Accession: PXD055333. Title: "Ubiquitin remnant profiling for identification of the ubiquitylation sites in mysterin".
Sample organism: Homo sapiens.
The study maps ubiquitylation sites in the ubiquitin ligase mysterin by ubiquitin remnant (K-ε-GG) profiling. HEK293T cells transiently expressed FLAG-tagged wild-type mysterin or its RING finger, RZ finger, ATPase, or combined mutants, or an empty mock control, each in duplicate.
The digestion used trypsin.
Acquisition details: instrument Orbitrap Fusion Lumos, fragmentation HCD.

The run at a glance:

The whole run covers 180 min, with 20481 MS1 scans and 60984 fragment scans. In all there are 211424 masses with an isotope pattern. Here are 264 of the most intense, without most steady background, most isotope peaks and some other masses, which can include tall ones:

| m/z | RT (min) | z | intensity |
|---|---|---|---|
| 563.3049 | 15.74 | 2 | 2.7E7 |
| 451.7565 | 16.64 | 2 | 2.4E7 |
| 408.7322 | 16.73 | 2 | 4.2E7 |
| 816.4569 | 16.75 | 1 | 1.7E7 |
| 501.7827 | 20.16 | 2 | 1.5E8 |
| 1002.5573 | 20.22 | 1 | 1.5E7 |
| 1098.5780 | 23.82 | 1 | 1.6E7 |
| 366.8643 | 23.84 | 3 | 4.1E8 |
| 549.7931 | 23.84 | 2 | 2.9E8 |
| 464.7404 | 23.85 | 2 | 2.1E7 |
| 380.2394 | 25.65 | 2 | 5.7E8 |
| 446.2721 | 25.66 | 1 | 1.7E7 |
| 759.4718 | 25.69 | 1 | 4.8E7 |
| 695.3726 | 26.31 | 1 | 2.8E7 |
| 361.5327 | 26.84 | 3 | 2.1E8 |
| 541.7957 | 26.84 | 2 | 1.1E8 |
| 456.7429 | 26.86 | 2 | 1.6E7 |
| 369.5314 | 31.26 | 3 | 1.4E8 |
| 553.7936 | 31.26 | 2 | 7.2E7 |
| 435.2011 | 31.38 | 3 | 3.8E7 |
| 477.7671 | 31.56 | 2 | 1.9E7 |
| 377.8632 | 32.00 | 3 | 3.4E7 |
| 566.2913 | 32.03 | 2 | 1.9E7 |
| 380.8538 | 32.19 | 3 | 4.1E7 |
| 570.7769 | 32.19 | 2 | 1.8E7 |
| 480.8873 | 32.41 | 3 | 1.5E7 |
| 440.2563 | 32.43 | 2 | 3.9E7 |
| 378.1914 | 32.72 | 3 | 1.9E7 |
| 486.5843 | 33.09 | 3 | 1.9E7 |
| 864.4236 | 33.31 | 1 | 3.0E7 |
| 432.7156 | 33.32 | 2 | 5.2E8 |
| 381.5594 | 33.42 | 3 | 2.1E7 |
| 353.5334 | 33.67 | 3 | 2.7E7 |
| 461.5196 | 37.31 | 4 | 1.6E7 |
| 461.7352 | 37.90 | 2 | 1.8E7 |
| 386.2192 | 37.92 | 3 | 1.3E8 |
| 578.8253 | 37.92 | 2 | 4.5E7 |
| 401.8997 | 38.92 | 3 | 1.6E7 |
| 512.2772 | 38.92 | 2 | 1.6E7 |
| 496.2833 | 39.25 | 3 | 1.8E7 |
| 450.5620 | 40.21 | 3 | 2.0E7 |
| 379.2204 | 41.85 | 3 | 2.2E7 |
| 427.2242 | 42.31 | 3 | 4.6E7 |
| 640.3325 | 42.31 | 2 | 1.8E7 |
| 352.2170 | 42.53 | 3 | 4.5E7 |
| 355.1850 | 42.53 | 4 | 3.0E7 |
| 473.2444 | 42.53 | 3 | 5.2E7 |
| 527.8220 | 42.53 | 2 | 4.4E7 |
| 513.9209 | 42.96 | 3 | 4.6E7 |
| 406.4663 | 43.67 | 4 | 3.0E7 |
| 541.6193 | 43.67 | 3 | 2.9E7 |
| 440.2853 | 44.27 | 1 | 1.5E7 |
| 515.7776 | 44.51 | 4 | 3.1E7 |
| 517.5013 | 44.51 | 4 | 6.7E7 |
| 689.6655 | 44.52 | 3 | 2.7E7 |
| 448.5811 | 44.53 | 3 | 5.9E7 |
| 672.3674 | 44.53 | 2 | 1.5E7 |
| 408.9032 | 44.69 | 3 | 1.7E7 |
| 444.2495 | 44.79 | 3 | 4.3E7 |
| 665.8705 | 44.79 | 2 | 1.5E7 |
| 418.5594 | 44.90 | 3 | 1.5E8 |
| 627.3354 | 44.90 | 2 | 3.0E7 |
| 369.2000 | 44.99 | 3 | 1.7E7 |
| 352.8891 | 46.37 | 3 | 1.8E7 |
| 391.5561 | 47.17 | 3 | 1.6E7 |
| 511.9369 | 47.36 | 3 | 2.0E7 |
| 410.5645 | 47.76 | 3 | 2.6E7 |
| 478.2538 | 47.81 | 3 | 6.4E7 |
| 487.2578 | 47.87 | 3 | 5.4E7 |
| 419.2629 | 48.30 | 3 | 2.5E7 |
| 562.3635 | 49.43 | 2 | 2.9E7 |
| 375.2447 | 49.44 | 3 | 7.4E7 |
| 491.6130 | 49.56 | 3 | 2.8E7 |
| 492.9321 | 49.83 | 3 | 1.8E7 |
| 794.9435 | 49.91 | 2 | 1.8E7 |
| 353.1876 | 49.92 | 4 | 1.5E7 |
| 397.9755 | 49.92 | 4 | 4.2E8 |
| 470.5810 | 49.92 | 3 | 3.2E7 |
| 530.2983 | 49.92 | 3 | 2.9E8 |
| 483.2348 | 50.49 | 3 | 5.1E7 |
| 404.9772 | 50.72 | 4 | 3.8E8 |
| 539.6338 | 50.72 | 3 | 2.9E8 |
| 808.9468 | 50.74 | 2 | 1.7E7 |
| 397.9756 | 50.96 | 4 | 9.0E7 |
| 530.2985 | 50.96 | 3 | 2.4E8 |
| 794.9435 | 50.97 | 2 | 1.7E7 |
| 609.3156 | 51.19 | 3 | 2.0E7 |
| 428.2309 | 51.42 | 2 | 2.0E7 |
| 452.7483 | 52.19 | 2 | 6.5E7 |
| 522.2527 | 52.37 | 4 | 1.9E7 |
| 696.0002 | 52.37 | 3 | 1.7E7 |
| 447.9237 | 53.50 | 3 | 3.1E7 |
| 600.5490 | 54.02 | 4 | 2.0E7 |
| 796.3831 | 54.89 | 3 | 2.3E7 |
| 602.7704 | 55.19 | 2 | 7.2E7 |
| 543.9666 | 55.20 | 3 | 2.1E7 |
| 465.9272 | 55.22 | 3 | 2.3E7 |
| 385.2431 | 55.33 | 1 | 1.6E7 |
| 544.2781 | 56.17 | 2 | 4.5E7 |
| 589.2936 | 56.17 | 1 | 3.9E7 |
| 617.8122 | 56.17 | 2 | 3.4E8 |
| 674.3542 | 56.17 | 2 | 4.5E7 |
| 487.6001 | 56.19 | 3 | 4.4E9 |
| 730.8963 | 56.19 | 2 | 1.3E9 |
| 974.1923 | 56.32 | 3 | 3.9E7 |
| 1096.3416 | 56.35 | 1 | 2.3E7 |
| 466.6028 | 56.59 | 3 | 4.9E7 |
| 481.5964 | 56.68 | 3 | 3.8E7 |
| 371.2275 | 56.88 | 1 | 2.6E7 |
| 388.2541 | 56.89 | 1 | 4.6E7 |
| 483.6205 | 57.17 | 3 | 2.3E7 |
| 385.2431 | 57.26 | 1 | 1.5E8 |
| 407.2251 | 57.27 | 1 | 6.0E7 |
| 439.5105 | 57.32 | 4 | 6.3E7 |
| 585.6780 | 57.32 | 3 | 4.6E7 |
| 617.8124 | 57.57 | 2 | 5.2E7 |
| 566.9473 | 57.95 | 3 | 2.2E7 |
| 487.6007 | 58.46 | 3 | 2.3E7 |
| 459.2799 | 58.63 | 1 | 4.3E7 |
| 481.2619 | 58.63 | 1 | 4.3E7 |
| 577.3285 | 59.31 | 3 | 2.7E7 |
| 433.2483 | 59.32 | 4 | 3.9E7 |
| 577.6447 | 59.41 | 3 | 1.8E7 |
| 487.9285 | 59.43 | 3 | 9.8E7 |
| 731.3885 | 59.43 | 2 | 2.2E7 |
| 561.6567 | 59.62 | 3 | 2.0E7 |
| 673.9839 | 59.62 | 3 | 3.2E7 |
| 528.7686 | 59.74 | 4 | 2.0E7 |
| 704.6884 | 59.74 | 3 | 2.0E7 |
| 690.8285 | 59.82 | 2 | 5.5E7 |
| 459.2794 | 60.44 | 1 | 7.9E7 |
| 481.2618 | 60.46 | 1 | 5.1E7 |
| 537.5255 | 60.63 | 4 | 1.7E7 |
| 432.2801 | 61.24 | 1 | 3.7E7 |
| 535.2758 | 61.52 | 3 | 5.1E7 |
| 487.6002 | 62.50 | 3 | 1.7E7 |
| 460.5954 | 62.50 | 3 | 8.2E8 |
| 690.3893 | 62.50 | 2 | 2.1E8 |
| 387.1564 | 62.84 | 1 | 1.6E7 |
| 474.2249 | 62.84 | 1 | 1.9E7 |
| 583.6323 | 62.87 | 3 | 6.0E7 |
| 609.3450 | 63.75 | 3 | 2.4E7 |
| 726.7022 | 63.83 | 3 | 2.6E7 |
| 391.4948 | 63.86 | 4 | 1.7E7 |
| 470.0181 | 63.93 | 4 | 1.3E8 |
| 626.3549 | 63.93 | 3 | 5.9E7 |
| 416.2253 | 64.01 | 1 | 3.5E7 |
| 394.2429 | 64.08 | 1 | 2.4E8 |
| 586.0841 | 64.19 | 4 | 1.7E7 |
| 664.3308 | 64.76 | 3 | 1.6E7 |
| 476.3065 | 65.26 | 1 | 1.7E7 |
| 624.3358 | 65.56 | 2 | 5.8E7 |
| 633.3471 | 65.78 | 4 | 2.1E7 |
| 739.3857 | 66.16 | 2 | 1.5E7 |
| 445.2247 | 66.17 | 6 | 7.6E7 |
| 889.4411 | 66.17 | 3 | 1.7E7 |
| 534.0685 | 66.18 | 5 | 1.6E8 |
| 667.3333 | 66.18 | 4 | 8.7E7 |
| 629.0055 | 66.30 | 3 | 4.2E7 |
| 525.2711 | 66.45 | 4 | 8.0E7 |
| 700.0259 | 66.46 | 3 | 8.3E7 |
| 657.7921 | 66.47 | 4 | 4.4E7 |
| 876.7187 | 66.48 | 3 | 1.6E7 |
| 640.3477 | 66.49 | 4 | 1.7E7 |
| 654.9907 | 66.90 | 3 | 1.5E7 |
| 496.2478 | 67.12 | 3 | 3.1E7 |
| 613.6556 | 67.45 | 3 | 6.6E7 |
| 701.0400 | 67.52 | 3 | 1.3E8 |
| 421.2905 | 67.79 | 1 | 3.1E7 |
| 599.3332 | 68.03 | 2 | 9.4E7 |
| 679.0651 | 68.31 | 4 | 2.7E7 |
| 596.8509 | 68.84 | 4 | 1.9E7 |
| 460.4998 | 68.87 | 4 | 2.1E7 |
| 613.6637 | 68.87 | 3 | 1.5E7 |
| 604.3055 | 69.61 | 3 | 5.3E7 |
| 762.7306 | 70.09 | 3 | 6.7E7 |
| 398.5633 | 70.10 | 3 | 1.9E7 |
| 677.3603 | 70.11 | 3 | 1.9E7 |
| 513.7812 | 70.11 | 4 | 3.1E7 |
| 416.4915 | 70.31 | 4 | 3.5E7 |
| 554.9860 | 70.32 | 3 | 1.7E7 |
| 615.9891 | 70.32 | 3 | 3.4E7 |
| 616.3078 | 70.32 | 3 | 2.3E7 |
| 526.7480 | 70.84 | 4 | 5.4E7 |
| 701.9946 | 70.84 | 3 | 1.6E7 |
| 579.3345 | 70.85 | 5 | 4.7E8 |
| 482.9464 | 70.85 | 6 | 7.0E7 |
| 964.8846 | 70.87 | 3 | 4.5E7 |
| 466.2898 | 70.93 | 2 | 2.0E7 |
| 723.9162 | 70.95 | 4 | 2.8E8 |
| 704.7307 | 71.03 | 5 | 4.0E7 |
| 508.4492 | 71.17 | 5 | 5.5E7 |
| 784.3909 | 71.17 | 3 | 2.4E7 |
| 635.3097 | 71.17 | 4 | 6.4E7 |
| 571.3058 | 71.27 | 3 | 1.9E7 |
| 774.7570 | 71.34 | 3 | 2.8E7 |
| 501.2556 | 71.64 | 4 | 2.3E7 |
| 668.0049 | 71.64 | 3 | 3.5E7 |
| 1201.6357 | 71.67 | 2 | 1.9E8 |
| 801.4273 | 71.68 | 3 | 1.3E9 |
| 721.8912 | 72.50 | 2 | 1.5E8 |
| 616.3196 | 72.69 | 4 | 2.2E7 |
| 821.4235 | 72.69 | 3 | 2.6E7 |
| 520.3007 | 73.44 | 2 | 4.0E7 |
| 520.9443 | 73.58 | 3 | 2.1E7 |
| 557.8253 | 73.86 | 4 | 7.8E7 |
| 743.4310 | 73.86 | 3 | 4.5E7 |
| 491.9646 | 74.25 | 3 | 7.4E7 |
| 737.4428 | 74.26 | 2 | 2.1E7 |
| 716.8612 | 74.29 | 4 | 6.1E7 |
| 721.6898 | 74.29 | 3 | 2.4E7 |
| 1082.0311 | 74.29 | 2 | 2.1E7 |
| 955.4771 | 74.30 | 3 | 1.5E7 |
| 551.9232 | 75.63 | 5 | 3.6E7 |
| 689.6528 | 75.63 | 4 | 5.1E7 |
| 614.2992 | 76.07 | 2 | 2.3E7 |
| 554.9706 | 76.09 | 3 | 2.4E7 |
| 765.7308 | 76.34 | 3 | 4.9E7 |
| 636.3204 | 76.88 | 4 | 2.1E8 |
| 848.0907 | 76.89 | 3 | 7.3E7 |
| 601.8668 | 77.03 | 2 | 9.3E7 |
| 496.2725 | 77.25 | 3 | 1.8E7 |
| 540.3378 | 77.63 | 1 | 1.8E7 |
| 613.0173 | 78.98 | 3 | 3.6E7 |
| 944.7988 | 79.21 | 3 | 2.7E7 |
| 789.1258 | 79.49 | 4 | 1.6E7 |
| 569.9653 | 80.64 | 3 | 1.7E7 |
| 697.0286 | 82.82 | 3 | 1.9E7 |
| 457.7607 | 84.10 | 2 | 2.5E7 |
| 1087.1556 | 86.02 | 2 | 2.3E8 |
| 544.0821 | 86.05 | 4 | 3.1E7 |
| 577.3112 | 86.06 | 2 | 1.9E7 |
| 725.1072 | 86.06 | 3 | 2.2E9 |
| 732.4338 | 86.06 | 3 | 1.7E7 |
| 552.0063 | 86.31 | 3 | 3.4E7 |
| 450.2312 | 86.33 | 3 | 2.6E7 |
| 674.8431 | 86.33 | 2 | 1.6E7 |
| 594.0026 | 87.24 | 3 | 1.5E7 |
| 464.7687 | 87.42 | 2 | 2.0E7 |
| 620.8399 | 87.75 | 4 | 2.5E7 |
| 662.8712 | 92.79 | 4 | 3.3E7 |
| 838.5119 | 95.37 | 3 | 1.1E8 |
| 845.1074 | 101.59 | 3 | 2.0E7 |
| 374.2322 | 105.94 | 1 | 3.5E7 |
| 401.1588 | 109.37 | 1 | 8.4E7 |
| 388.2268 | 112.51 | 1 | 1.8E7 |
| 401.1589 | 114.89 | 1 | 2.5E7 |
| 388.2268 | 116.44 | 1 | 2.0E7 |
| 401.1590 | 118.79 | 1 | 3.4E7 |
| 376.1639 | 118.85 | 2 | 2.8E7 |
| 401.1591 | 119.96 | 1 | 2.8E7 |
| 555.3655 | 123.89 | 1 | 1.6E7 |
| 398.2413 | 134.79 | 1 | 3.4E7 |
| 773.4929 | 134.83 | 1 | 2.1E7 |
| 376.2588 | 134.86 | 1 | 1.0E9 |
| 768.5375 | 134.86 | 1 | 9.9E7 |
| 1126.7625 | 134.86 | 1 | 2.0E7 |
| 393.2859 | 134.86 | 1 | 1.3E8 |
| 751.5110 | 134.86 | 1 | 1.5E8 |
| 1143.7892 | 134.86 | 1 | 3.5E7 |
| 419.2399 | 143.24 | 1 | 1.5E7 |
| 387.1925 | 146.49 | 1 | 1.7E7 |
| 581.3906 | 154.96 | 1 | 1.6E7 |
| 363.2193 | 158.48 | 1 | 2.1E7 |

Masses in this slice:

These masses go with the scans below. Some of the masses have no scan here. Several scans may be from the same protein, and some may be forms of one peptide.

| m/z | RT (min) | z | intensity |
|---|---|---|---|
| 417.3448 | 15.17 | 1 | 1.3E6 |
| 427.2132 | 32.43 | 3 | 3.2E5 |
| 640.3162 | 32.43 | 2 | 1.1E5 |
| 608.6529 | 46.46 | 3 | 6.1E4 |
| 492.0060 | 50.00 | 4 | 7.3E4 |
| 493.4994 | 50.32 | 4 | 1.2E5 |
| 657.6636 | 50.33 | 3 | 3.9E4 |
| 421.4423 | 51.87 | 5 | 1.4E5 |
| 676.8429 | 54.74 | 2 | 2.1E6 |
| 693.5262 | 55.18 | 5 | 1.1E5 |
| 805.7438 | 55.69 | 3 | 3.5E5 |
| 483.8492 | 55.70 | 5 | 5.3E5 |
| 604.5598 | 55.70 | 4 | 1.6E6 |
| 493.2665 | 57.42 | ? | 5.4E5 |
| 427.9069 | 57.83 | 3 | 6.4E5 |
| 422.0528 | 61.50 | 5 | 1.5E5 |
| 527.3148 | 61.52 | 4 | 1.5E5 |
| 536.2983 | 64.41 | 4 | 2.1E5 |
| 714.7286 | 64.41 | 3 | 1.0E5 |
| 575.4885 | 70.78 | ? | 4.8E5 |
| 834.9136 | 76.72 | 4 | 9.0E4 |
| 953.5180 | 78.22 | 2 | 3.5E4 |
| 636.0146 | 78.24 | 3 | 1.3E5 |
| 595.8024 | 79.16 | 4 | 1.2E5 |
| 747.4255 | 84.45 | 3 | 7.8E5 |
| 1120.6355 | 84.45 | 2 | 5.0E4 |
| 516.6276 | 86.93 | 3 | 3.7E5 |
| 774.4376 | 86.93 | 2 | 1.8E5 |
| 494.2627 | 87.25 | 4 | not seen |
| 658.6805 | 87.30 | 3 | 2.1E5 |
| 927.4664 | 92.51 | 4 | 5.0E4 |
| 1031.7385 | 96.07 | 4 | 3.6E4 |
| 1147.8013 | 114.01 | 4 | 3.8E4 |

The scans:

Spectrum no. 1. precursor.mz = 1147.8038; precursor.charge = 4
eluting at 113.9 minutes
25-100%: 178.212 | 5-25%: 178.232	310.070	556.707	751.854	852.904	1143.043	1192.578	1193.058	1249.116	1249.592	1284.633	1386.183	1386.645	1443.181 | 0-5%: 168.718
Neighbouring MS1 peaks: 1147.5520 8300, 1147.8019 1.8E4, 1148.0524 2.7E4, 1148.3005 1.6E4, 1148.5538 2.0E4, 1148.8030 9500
Candidate peptides:
  AEPLETFPFDQSK[GG]ERLSMYLMKADLM[Oxidation]PFLYWNM[Oxidation]MLR 0.10
  AEPLETFPFDQSK[GG]ERLSMYLMKADLM[Oxidation]PFLYWNMM[Oxidation]LR 0.10
  TPLVSSPM[Oxidation]DTVTEAGMAIAMALTGGIGFIHHNC[Carbamidomethyl]TPEFQANEVR at M+1 0.10
  AEPLETFPFDQSK[GG]ERLSMYLM[Oxidation]KADLM[Oxidation]PFLYWNMMLR 0.05
  another sequence or form 0.65
Protein: Sulfide:quinone oxidoreductase, mitochondrial (SQOR, Q9Y6N5), if the peptide is right
Annotated peaks, taking the likeliest candidate:
- 1192.578: b(19)++
- 1249.116: b(20)++
- 1386.645: y(10)+

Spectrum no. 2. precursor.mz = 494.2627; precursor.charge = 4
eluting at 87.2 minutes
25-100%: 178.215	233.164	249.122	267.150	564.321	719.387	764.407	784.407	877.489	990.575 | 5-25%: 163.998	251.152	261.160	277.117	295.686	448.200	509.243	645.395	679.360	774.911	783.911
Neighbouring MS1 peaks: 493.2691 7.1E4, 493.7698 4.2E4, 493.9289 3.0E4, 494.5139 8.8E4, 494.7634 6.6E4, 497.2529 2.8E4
Candidate peptides:
  LFFEFYHLLNYSRPK 0.99
Protein: DNA (cytosine-5)-methyltransferase 3B (DNMT3B, Q9UBC3)
Annotated peaks:
- 233.164: a(2)+
- 249.122: FE-CO internal
- 251.152: HL internal
- 261.160: b(2)+
- 277.117: FE internal
- 448.200: FYH internal
- 564.321: y(9)++
- 719.387: y(11)++
- 764.407: y(6)+
- 783.911: y(12)++
- 784.407: y(12)++ isotope
- 877.489: y(7)+
- 990.575: y(8)+

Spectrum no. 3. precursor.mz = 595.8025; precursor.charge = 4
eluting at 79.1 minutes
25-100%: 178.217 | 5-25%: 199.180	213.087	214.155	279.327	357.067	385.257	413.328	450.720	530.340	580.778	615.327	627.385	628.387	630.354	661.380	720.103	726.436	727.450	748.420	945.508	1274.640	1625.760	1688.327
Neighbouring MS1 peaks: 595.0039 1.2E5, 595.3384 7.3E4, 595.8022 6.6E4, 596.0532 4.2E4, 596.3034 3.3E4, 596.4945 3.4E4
Candidate peptides:
  [Acetyl]-AFPHRPDAPELPDFSMLK[GG]R 0.60
  another sequence or form 0.40
Protein: Vacuolar protein sorting-associated protein 33B (VPS33B, Q9H267), if the peptide is right
Annotated peaks:
- 530.340: y(3)+
- 580.778: b(10)++
- 661.380: y(4)+
- 748.420: y(5)+

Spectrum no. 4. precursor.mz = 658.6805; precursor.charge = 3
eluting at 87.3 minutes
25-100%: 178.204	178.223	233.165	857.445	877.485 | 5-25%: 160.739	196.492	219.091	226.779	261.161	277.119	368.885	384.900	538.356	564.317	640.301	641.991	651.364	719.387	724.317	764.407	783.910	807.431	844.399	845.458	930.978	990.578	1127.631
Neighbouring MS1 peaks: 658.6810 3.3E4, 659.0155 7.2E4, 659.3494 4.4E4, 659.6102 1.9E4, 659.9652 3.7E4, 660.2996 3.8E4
The same neutral mass as scan 2, in a different charge state and at about the same time. The peaks in common include that scan's b(2)+, y(6)+, y(7)+, y(8)+, y(9)++, y(11)++ and y(12)++.
Candidate peptides:
  LFFEFYHLLNYSRPK 0.99
Protein: DNA (cytosine-5)-methyltransferase 3B (DNMT3B, Q9UBC3)
Annotated peaks:
- 233.165: a(2)+
- 261.161: b(2)+
- 277.119: FE internal
- 564.317: y(9)++
- 719.387: y(11)++
- 764.407: y(6)+
- 783.910: y(12)++
- 857.445: y(13)++
- 877.485: y(7)+
- 930.978: y(14)++
- 990.578: y(8)+
- 1127.631: y(9)+

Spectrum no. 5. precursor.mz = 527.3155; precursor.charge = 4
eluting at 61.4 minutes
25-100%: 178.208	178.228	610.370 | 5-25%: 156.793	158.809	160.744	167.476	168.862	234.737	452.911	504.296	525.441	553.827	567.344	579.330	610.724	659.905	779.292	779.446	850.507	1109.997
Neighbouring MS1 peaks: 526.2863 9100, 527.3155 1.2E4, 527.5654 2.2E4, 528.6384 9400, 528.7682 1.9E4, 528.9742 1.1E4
Candidate peptides:
  FMKPGKVVLVLAGRYSGRK 0.90
Protein: Large ribosomal subunit protein eL27 (RPL27, P61353)
Annotated peaks:
- 504.296: y(9)++
- 553.827: y(10)++
- 567.344: y(16)+++
- 610.370: y(11)++
- 659.905: y(12)++
- 850.507: y(16)++

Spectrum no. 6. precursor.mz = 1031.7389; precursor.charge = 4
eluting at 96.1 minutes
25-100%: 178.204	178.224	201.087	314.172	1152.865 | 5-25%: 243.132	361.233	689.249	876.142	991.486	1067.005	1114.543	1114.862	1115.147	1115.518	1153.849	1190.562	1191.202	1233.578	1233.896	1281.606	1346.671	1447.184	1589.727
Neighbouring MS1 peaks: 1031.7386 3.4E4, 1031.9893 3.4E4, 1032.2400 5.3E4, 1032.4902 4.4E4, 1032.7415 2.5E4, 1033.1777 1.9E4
Candidate peptides:
  EALIEIDYGDLC[Carbamidomethyl]EDLK[GG]DAQAEEEIKQEMNTLQQK 0.45
  EALIEIDYGDLC[Carbamidomethyl]EDLKDAQAEEEIK[GG]QEMNTLQQK 0.15
  another sequence or form 0.40
These differ only in where the modification sits.
Protein: Structural maintenance of chromosomes protein 1A (SMC1A, Q14683), if the peptide is right
Annotated peaks, taking the likeliest candidate:
- 201.087: b(2)+
- 314.172: b(3)+
- 991.486: y(8)+
- 1067.005: y(18)++

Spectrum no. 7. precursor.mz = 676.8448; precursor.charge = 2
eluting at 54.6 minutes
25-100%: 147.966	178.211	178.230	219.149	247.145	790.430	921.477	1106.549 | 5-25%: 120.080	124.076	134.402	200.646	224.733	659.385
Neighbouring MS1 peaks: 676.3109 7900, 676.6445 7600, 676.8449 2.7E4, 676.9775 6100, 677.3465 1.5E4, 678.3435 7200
Candidate peptides:
  FVGQMMEIK[GG]R 0.90
Protein: Protein BEX4 (BEX4, Q9NWD9)
Annotated peaks:
- 120.080: imm F
- 219.149: a(2)+
- 247.145: b(2)+
- 659.385: y(4)+
- 790.430: y(5)+
- 921.477: y(6)+
- 1106.549: y(8)+

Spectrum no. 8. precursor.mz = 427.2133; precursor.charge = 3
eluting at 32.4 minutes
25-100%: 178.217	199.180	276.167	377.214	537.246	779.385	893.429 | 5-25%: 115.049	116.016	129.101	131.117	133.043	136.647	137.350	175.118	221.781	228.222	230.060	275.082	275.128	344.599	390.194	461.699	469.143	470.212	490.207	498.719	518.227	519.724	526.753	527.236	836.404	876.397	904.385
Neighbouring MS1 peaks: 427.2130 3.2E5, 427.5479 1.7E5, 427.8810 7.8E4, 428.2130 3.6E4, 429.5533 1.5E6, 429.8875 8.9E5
Candidate peptides:
  ILC[Carbamidomethyl]NK[GG]C[Carbamidomethyl]TTR 0.99
Protein: Four and a half LIM domains protein 1 (FHL1, Q13642)
Annotated peaks:
- 133.043: imm C(cam)
- 175.118: y(1)+
- 199.180: a(2)+
- 275.082: C[Carbamidomethyl]N internal
- 276.167: y(2)+
- 377.214: y(3)+
- 390.194: y(5)++
- 518.227: y(7)-H2O++
- 527.236: y(7)++
- 537.246: y(4)+
- 779.385: y(5)+
- 876.397: y(6)-NH3+
- 893.429: y(6)+

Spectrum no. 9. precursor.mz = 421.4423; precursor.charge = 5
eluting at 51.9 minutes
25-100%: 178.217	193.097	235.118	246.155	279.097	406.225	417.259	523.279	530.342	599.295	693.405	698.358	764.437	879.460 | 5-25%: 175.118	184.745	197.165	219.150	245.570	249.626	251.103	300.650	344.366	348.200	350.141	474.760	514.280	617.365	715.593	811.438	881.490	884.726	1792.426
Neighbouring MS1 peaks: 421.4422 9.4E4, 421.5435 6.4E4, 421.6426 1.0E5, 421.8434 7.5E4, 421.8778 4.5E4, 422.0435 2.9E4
Candidate peptides:
  K[GG]IFVGTKGIPHLVTHDAR 0.60
  KIFVGTK[GG]GIPHLVTHDAR 0.30
These differ only in where the modification sits.
Protein: Small ribosomal subunit protein eS4, X isoform (RPS4X, P62701)
Annotated peaks, taking the likeliest candidate:
- 175.118: y(1)+
- 246.155: y(2)+
- 249.626: y(4)++
- 348.200: IPH internal
- 406.225: y(7)++
- 474.760: y(8)++
- 514.280: y(9)-H2O++
- 523.279: y(9)++
- 599.295: y(5)+
- 698.358: y(6)+
- 811.438: y(7)+

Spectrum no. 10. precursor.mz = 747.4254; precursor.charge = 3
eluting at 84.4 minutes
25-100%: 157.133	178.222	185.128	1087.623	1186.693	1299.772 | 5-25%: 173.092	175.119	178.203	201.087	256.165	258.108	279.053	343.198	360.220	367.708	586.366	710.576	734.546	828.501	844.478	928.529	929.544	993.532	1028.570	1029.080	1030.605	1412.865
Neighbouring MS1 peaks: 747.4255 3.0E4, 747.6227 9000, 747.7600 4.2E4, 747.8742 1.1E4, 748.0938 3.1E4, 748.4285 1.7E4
Candidate peptides:
  AIAEGLGSELLVGTTK[GG]NALLR 0.99
Protein: Echinoderm microtubule-associated protein-like 3 (EML3, Q32P44)
Annotated peaks:
- 157.133: a(2)+
- 173.092: AE-CO internal
- 175.119: y(1)+
- 185.128: b(2)+
- 201.087: AE internal
- 256.165: b(3)+
- 258.108: AEG internal
- 586.366: y(5)+
- 828.501: y(6)+
- 928.529: y(17)++
- 929.544: y(7)+
- 1028.570: y(19)++
- 1029.080: y(19)++ isotope
- 1030.605: y(8)+
- 1087.623: y(9)+
- 1186.693: y(10)+
- 1299.772: y(11)+
- 1412.865: y(12)+

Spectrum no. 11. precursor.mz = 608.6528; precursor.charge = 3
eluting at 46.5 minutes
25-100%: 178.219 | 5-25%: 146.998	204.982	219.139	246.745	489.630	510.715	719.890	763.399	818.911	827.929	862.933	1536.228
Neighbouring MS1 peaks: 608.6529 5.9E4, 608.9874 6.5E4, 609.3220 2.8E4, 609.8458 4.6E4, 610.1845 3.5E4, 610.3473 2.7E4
Candidate peptides:
  VAQSPHTK[GG]MDVANLAK 0.45
  VAQSPHTKMDVANLAK[GG] 0.15
  another sequence or form 0.40
These differ only in where the modification sits.
Protein: Rac GTPase-activating protein 1 (RACGAP1, Q9H0H5), if the peptide is right
Annotated peaks, taking the likeliest candidate:
- 719.890: y(12)++
- 763.399: y(13)++
- 818.911: y(14)-NH3++
- 862.933: y(15)++

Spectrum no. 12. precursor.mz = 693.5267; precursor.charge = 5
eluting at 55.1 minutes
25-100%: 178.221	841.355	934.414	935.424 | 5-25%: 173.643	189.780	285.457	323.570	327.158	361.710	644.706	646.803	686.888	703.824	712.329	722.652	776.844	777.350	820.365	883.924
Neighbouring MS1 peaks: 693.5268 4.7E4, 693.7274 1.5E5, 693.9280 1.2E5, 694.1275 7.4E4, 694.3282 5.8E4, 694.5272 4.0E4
Candidate peptides:
  QIQNMEQK[GG]GKPTGEVEEMTEKPEMTAEEK 0.30
  QIQNMEQKGK[GG]PTGEVEEMTEKPEMTAEEK 0.30
  another sequence or form 0.40
These differ only in where the modification sits.
Protein: Cilia- and flagella-associated protein 36 (CFAP36, Q96G28), if the peptide is right
Annotated peaks, taking the likeliest candidate:
- 646.803: y(11)++
- 712.329: y(12)++
- 776.844: y(13)++
- 777.350: y(13)++ isotope
- 934.414: y(8)+
- 935.424: y(8)+ isotope

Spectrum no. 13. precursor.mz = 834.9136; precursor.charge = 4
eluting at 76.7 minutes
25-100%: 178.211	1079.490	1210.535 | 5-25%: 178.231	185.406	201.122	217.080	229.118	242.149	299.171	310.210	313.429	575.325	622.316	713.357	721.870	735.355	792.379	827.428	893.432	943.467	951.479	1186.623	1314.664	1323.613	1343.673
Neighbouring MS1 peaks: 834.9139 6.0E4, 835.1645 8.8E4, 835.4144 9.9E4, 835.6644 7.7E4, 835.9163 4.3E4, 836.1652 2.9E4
Candidate peptides: unknown

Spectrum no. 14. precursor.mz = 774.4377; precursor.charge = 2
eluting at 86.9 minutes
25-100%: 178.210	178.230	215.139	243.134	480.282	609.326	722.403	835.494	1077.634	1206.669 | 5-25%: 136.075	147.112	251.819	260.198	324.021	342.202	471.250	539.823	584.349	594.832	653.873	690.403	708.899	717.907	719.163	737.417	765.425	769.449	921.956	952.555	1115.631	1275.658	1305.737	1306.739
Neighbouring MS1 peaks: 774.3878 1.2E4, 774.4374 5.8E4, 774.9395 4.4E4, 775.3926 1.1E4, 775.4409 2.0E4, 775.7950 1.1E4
Candidate peptides:
  ELVEK[GG]LLEGYLK 0.99
Protein: Cilia- and flagella-associated protein 36 (CFAP36, Q96G28)
Annotated peaks:
- 136.075: imm Y
- 147.112: y(1)+
- 215.139: a(2)+
- 243.134: b(2)+
- 260.198: y(2)+
- 342.202: b(3)+
- 471.250: b(4)+
- 480.282: y(4)+
- 594.832: y(9)-H2O++
- 609.326: y(5)+
- 722.403: y(6)+
- 765.425: p-H2O++
- 835.494: y(7)+
- 1077.634: y(8)+
- 1206.669: y(9)+
- 1305.737: y(10)+
- 1306.739: y(10)+ isotope

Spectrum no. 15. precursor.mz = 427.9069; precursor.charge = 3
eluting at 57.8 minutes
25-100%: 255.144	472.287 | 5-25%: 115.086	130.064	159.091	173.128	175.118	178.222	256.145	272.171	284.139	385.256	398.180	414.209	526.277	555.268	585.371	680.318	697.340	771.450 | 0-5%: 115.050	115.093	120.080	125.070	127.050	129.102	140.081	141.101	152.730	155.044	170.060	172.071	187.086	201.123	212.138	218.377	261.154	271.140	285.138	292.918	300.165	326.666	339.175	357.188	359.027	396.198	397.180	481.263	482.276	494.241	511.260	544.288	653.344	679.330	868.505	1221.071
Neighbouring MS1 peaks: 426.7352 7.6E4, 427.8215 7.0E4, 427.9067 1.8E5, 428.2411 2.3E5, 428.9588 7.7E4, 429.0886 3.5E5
Candidate peptides:
  GNK[GG]PWISLPR 0.99
Protein: Small ribosomal subunit protein eS4, X isoform (RPS4X, P62701) (or a close relative)
Annotated peaks:
- 155.044: b(2)-NH3+
- 159.091: imm W
- 172.071: b(2)+
- 173.128: IS-CO internal
- 175.118: y(1)+
- 201.123: IS internal
- 255.144: y(2)-NH3+
- 256.145: PW-CO internal
- 272.171: y(2)+
- 284.139: PW internal
- 357.188: NK[GG] internal
- 385.256: y(3)+
- 396.198: b(3)-H2O+
- 397.180: b(3)-NH3+
- 414.209: b(3)+
- 472.287: y(4)+
- 511.260: b(4)+
- 526.277: K[GG]PW internal
- 585.371: y(5)+
- 679.330: b(5)-H2O+
- 680.318: b(5)-NH3+
- 697.340: b(5)+
- 771.450: y(6)+
- 868.505: y(7)+

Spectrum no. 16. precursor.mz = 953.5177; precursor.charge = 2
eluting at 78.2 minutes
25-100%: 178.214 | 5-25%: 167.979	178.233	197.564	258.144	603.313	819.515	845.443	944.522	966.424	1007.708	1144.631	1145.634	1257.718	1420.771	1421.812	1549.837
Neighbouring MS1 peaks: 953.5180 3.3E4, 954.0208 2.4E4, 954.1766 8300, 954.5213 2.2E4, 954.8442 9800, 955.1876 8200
Candidate peptides:
  SGIVEYLSLVK[GG]GGQDVK 0.99
Protein: DNA primase small subunit (PRIM1, P49642)
Annotated peaks:
- 258.144: b(3)+
- 603.313: y(6)+
- 845.443: y(7)+
- 944.522: y(8)+
- 1144.631: y(10)+
- 1145.634: y(10)+ isotope
- 1257.718: y(11)+
- 1420.771: y(12)+
- 1549.837: y(13)+

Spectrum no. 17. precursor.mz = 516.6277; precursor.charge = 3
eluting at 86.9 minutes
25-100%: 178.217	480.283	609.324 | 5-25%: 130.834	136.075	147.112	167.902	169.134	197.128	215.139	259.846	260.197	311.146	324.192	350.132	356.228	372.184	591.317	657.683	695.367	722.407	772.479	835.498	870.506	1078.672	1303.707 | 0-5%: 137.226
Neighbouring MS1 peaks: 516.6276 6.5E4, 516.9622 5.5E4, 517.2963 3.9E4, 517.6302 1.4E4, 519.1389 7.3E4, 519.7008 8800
Same neutral mass as scan 14, in a different charge state and at about the same time. Shared peaks include that scan's y(1)+, y(2)+, y(4)+, y(5)+, y(6)+ and y(7)+.
Candidate peptides:
  ELVEK[GG]LLEGYLK 0.99
Protein: Cilia- and flagella-associated protein 36 (CFAP36, Q96G28)
Annotated peaks:
- 136.075: imm Y
- 147.112: y(1)+
- 215.139: a(2)+
- 260.197: y(2)+
- 324.192: b(3)-H2O+
- 350.132: EGY internal
- 356.228: K[GG]L internal
- 480.283: y(4)+
- 591.317: y(5)-H2O+
- 609.324: y(5)+
- 695.367: b(5)-H2O+
- 722.407: y(6)+
- 835.498: y(7)+

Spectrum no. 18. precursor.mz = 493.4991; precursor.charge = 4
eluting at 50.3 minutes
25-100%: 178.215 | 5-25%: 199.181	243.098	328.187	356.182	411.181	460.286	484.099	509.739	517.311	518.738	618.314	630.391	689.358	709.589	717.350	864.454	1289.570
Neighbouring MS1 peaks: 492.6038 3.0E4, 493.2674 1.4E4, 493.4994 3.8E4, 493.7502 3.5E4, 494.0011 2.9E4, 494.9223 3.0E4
Candidate peptides:
  C[Carbamidomethyl]LHPLANETFVAK[GG]DNK 0.85
  another sequence or form 0.15
Protein: Four and a half LIM domains protein 1 (FHL1, Q13642)
Annotated peaks:
- 411.181: b(3)+
- 509.739: b(9)-H2O++
- 518.738: b(9)++
- 618.314: y(4)+
- 689.358: y(5)+

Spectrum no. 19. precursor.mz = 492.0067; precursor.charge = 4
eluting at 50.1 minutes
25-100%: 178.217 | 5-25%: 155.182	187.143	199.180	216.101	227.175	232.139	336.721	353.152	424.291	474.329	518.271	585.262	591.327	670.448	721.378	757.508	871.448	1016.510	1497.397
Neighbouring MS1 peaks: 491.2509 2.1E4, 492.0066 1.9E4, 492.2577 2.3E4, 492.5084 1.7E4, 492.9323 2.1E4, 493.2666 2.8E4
Candidate peptides:
  TNHPDSASEK[GG]NPVTLLK 0.90
Protein: Spindle and kinetochore-associated protein 2 (SKA2, Q8WVK7)
Annotated peaks:
- 187.143: y(3)++
- 216.101: b(2)+
- 353.152: b(3)+
- 474.329: y(4)+
- 670.448: y(6)+

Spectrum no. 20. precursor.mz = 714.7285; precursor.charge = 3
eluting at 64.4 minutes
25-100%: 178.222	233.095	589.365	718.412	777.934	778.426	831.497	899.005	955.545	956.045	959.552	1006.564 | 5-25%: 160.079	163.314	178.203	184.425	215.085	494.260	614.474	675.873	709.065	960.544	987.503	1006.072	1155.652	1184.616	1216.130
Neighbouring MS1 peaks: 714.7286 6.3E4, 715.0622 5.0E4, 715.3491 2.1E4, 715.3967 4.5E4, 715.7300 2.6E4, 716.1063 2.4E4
Candidate peptides:
  MTLK[GG]NREPVQLETLSIR 0.99
Protein: Small nuclear ribonucleoprotein Sm D1 (SNRPD1, P62314)
Annotated peaks:
- 215.085: b(2)-H2O+
- 233.095: b(2)+
- 494.260: b(7)++
- 589.365: y(5)+
- 709.065: p-NH3+++
- 718.412: y(6)+
- 777.934: y(13)++
- 831.497: y(7)+
- 899.005: y(14)++
- 955.545: y(15)++
- 956.045: y(15)++ isotope
- 959.552: y(8)+
- 987.503: b(7)+
- 1006.072: y(16)++

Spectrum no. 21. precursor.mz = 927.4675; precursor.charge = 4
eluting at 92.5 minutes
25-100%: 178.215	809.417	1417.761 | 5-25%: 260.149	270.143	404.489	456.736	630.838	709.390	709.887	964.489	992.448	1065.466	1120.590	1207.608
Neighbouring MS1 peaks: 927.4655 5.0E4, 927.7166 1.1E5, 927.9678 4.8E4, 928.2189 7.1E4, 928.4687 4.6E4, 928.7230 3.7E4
Candidate peptides:
  HKSDVEIPATVTAFSFEDDTVPLSPLK[GG]YMAQR 0.60
  another sequence or form 0.40
Protein: Gamma-adducin (ADD3, Q9UEY8), if the peptide is right
Annotated peaks:
- 270.143: PAT internal
- 630.838: b(12)-H2O++
- 709.390: y(11)++
- 709.887: y(11)++ isotope
- 809.417: b(7)+
- 1120.590: y(8)+
- 1207.608: y(9)+
- 1417.761: y(11)+

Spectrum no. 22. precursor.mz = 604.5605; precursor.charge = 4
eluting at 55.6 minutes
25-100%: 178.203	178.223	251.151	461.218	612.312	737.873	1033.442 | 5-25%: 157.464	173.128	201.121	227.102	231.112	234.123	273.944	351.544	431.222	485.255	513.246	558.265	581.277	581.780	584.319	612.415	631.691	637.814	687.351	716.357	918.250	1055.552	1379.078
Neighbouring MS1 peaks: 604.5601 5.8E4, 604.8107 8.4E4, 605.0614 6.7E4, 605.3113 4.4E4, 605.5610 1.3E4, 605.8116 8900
Candidate peptides:
  LHDFVSK[GG]TVIKPESC[Carbamidomethyl]VPC[Carbamidomethyl]GK 0.90
Protein: Rac GTPase-activating protein 1 (RACGAP1, Q9H0H5)
Annotated peaks:
- 227.102: PE internal
- 231.112: y(4)++
- 251.151: b(2)+
- 431.222: SK[GG]T internal
- 461.218: y(4)+
- 513.246: b(4)+
- 581.277: y(10)++
- 581.780: y(10)++ isotope
- 584.319: a(5)+
- 612.312: b(5)+
- 637.814: y(11)++
- 687.351: y(12)++
- 737.873: y(13)++
- 1033.442: y(9)+

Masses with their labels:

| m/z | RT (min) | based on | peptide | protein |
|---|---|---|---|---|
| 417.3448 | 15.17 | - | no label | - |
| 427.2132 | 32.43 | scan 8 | ILC[Carbamidomethyl]NK[GG]C[Carbamidomethyl]TTR | FHL1 |
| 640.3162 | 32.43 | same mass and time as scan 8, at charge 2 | ILC[Carbamidomethyl]NK[GG]C[Carbamidomethyl]TTR | FHL1 |
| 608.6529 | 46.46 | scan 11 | VAQSPHTK[GG]MDVANLAK (only a guess) | RACGAP1, if the peptide is right |
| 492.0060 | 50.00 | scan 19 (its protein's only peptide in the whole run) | TNHPDSASEK[GG]NPVTLLK | SKA2 (rests on one peptide) |
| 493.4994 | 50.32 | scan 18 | C[Carbamidomethyl]LHPLANETFVAK[GG]DNK | FHL1 |
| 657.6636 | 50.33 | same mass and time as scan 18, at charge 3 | C[Carbamidomethyl]LHPLANETFVAK[GG]DNK | FHL1 |
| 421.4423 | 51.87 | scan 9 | K[GG]IFVGTKGIPHLVTHDAR (site uncertain) | RPS4X |
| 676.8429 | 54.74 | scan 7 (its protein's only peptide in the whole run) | FVGQMMEIK[GG]R | BEX4 (rests on one peptide) |
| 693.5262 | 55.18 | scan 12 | QIQNMEQK[GG]GKPTGEVEEMTEKPEMTAEEK (only a guess) | CFAP36, if the peptide is right |
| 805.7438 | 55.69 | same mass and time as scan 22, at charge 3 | LHDFVSK[GG]TVIKPESC[Carbamidomethyl]VPC[Carbamidomethyl]GK | RACGAP1 |
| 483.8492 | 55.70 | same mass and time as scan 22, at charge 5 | LHDFVSK[GG]TVIKPESC[Carbamidomethyl]VPC[Carbamidomethyl]GK | RACGAP1 |
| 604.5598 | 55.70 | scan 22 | LHDFVSK[GG]TVIKPESC[Carbamidomethyl]VPC[Carbamidomethyl]GK | RACGAP1 |
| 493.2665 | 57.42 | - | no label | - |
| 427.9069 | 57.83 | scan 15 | GNK[GG]PWISLPR | RPS4X (or a close relative) |
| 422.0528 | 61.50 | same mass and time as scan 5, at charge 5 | FMKPGKVVLVLAGRYSGRK | RPL27 |
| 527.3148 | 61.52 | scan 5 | FMKPGKVVLVLAGRYSGRK | RPL27 |
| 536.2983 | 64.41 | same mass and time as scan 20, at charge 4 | MTLK[GG]NREPVQLETLSIR | SNRPD1 |
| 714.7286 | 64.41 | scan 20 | MTLK[GG]NREPVQLETLSIR | SNRPD1 |
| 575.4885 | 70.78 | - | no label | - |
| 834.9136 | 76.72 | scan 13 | no label | - |
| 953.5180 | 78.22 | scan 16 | SGIVEYLSLVK[GG]GGQDVK | PRIM1 |
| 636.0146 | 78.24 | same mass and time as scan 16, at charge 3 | SGIVEYLSLVK[GG]GGQDVK | PRIM1 |
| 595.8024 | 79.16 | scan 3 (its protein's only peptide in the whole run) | [Acetyl]-AFPHRPDAPELPDFSMLK[GG]R (uncertain) | VPS33B, if the peptide is right (rests on one peptide) |
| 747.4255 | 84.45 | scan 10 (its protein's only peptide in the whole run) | AIAEGLGSELLVGTTK[GG]NALLR | EML3 (rests on one peptide) |
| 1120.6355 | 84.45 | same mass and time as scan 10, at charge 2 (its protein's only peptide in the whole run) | AIAEGLGSELLVGTTK[GG]NALLR | EML3 (rests on one peptide) |
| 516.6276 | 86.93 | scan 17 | ELVEK[GG]LLEGYLK | CFAP36 |
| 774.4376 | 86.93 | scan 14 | ELVEK[GG]LLEGYLK | CFAP36 |
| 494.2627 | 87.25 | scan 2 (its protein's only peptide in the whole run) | LFFEFYHLLNYSRPK | DNMT3B (rests on one peptide) |
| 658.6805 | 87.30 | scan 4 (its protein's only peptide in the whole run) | LFFEFYHLLNYSRPK | DNMT3B (rests on one peptide) |
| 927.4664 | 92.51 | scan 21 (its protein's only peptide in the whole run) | HKSDVEIPATVTAFSFEDDTVPLSPLK[GG]YMAQR (uncertain) | ADD3, if the peptide is right (rests on one peptide) |
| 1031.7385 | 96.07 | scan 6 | EALIEIDYGDLC[Carbamidomethyl]EDLK[GG]DAQAEEEIKQEMNTLQQK (only a guess) | SMC1A, if the peptide is right |
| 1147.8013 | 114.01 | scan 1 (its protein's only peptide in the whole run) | AEPLETFPFDQSK[GG]ERLSMYLMKADLM[Oxidation]PFLYWNM[Oxidation]MLR (only a guess) | SQOR, if the peptide is right (rests on one peptide) |

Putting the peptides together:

- Scans 8 and 18: 2 peptides of Four and a half LIM domains protein 1 (FHL1, Q13642). These scans cover residues 71-95 of its 323 residues.
- Scans 9 and 15: 2 peptides of Small ribosomal subunit protein eS4, X isoform (RPS4X, P62701). These scans cover residues 128-145 and 231-240 of its 263 residues. 1 of the peptides could also come from a close relative.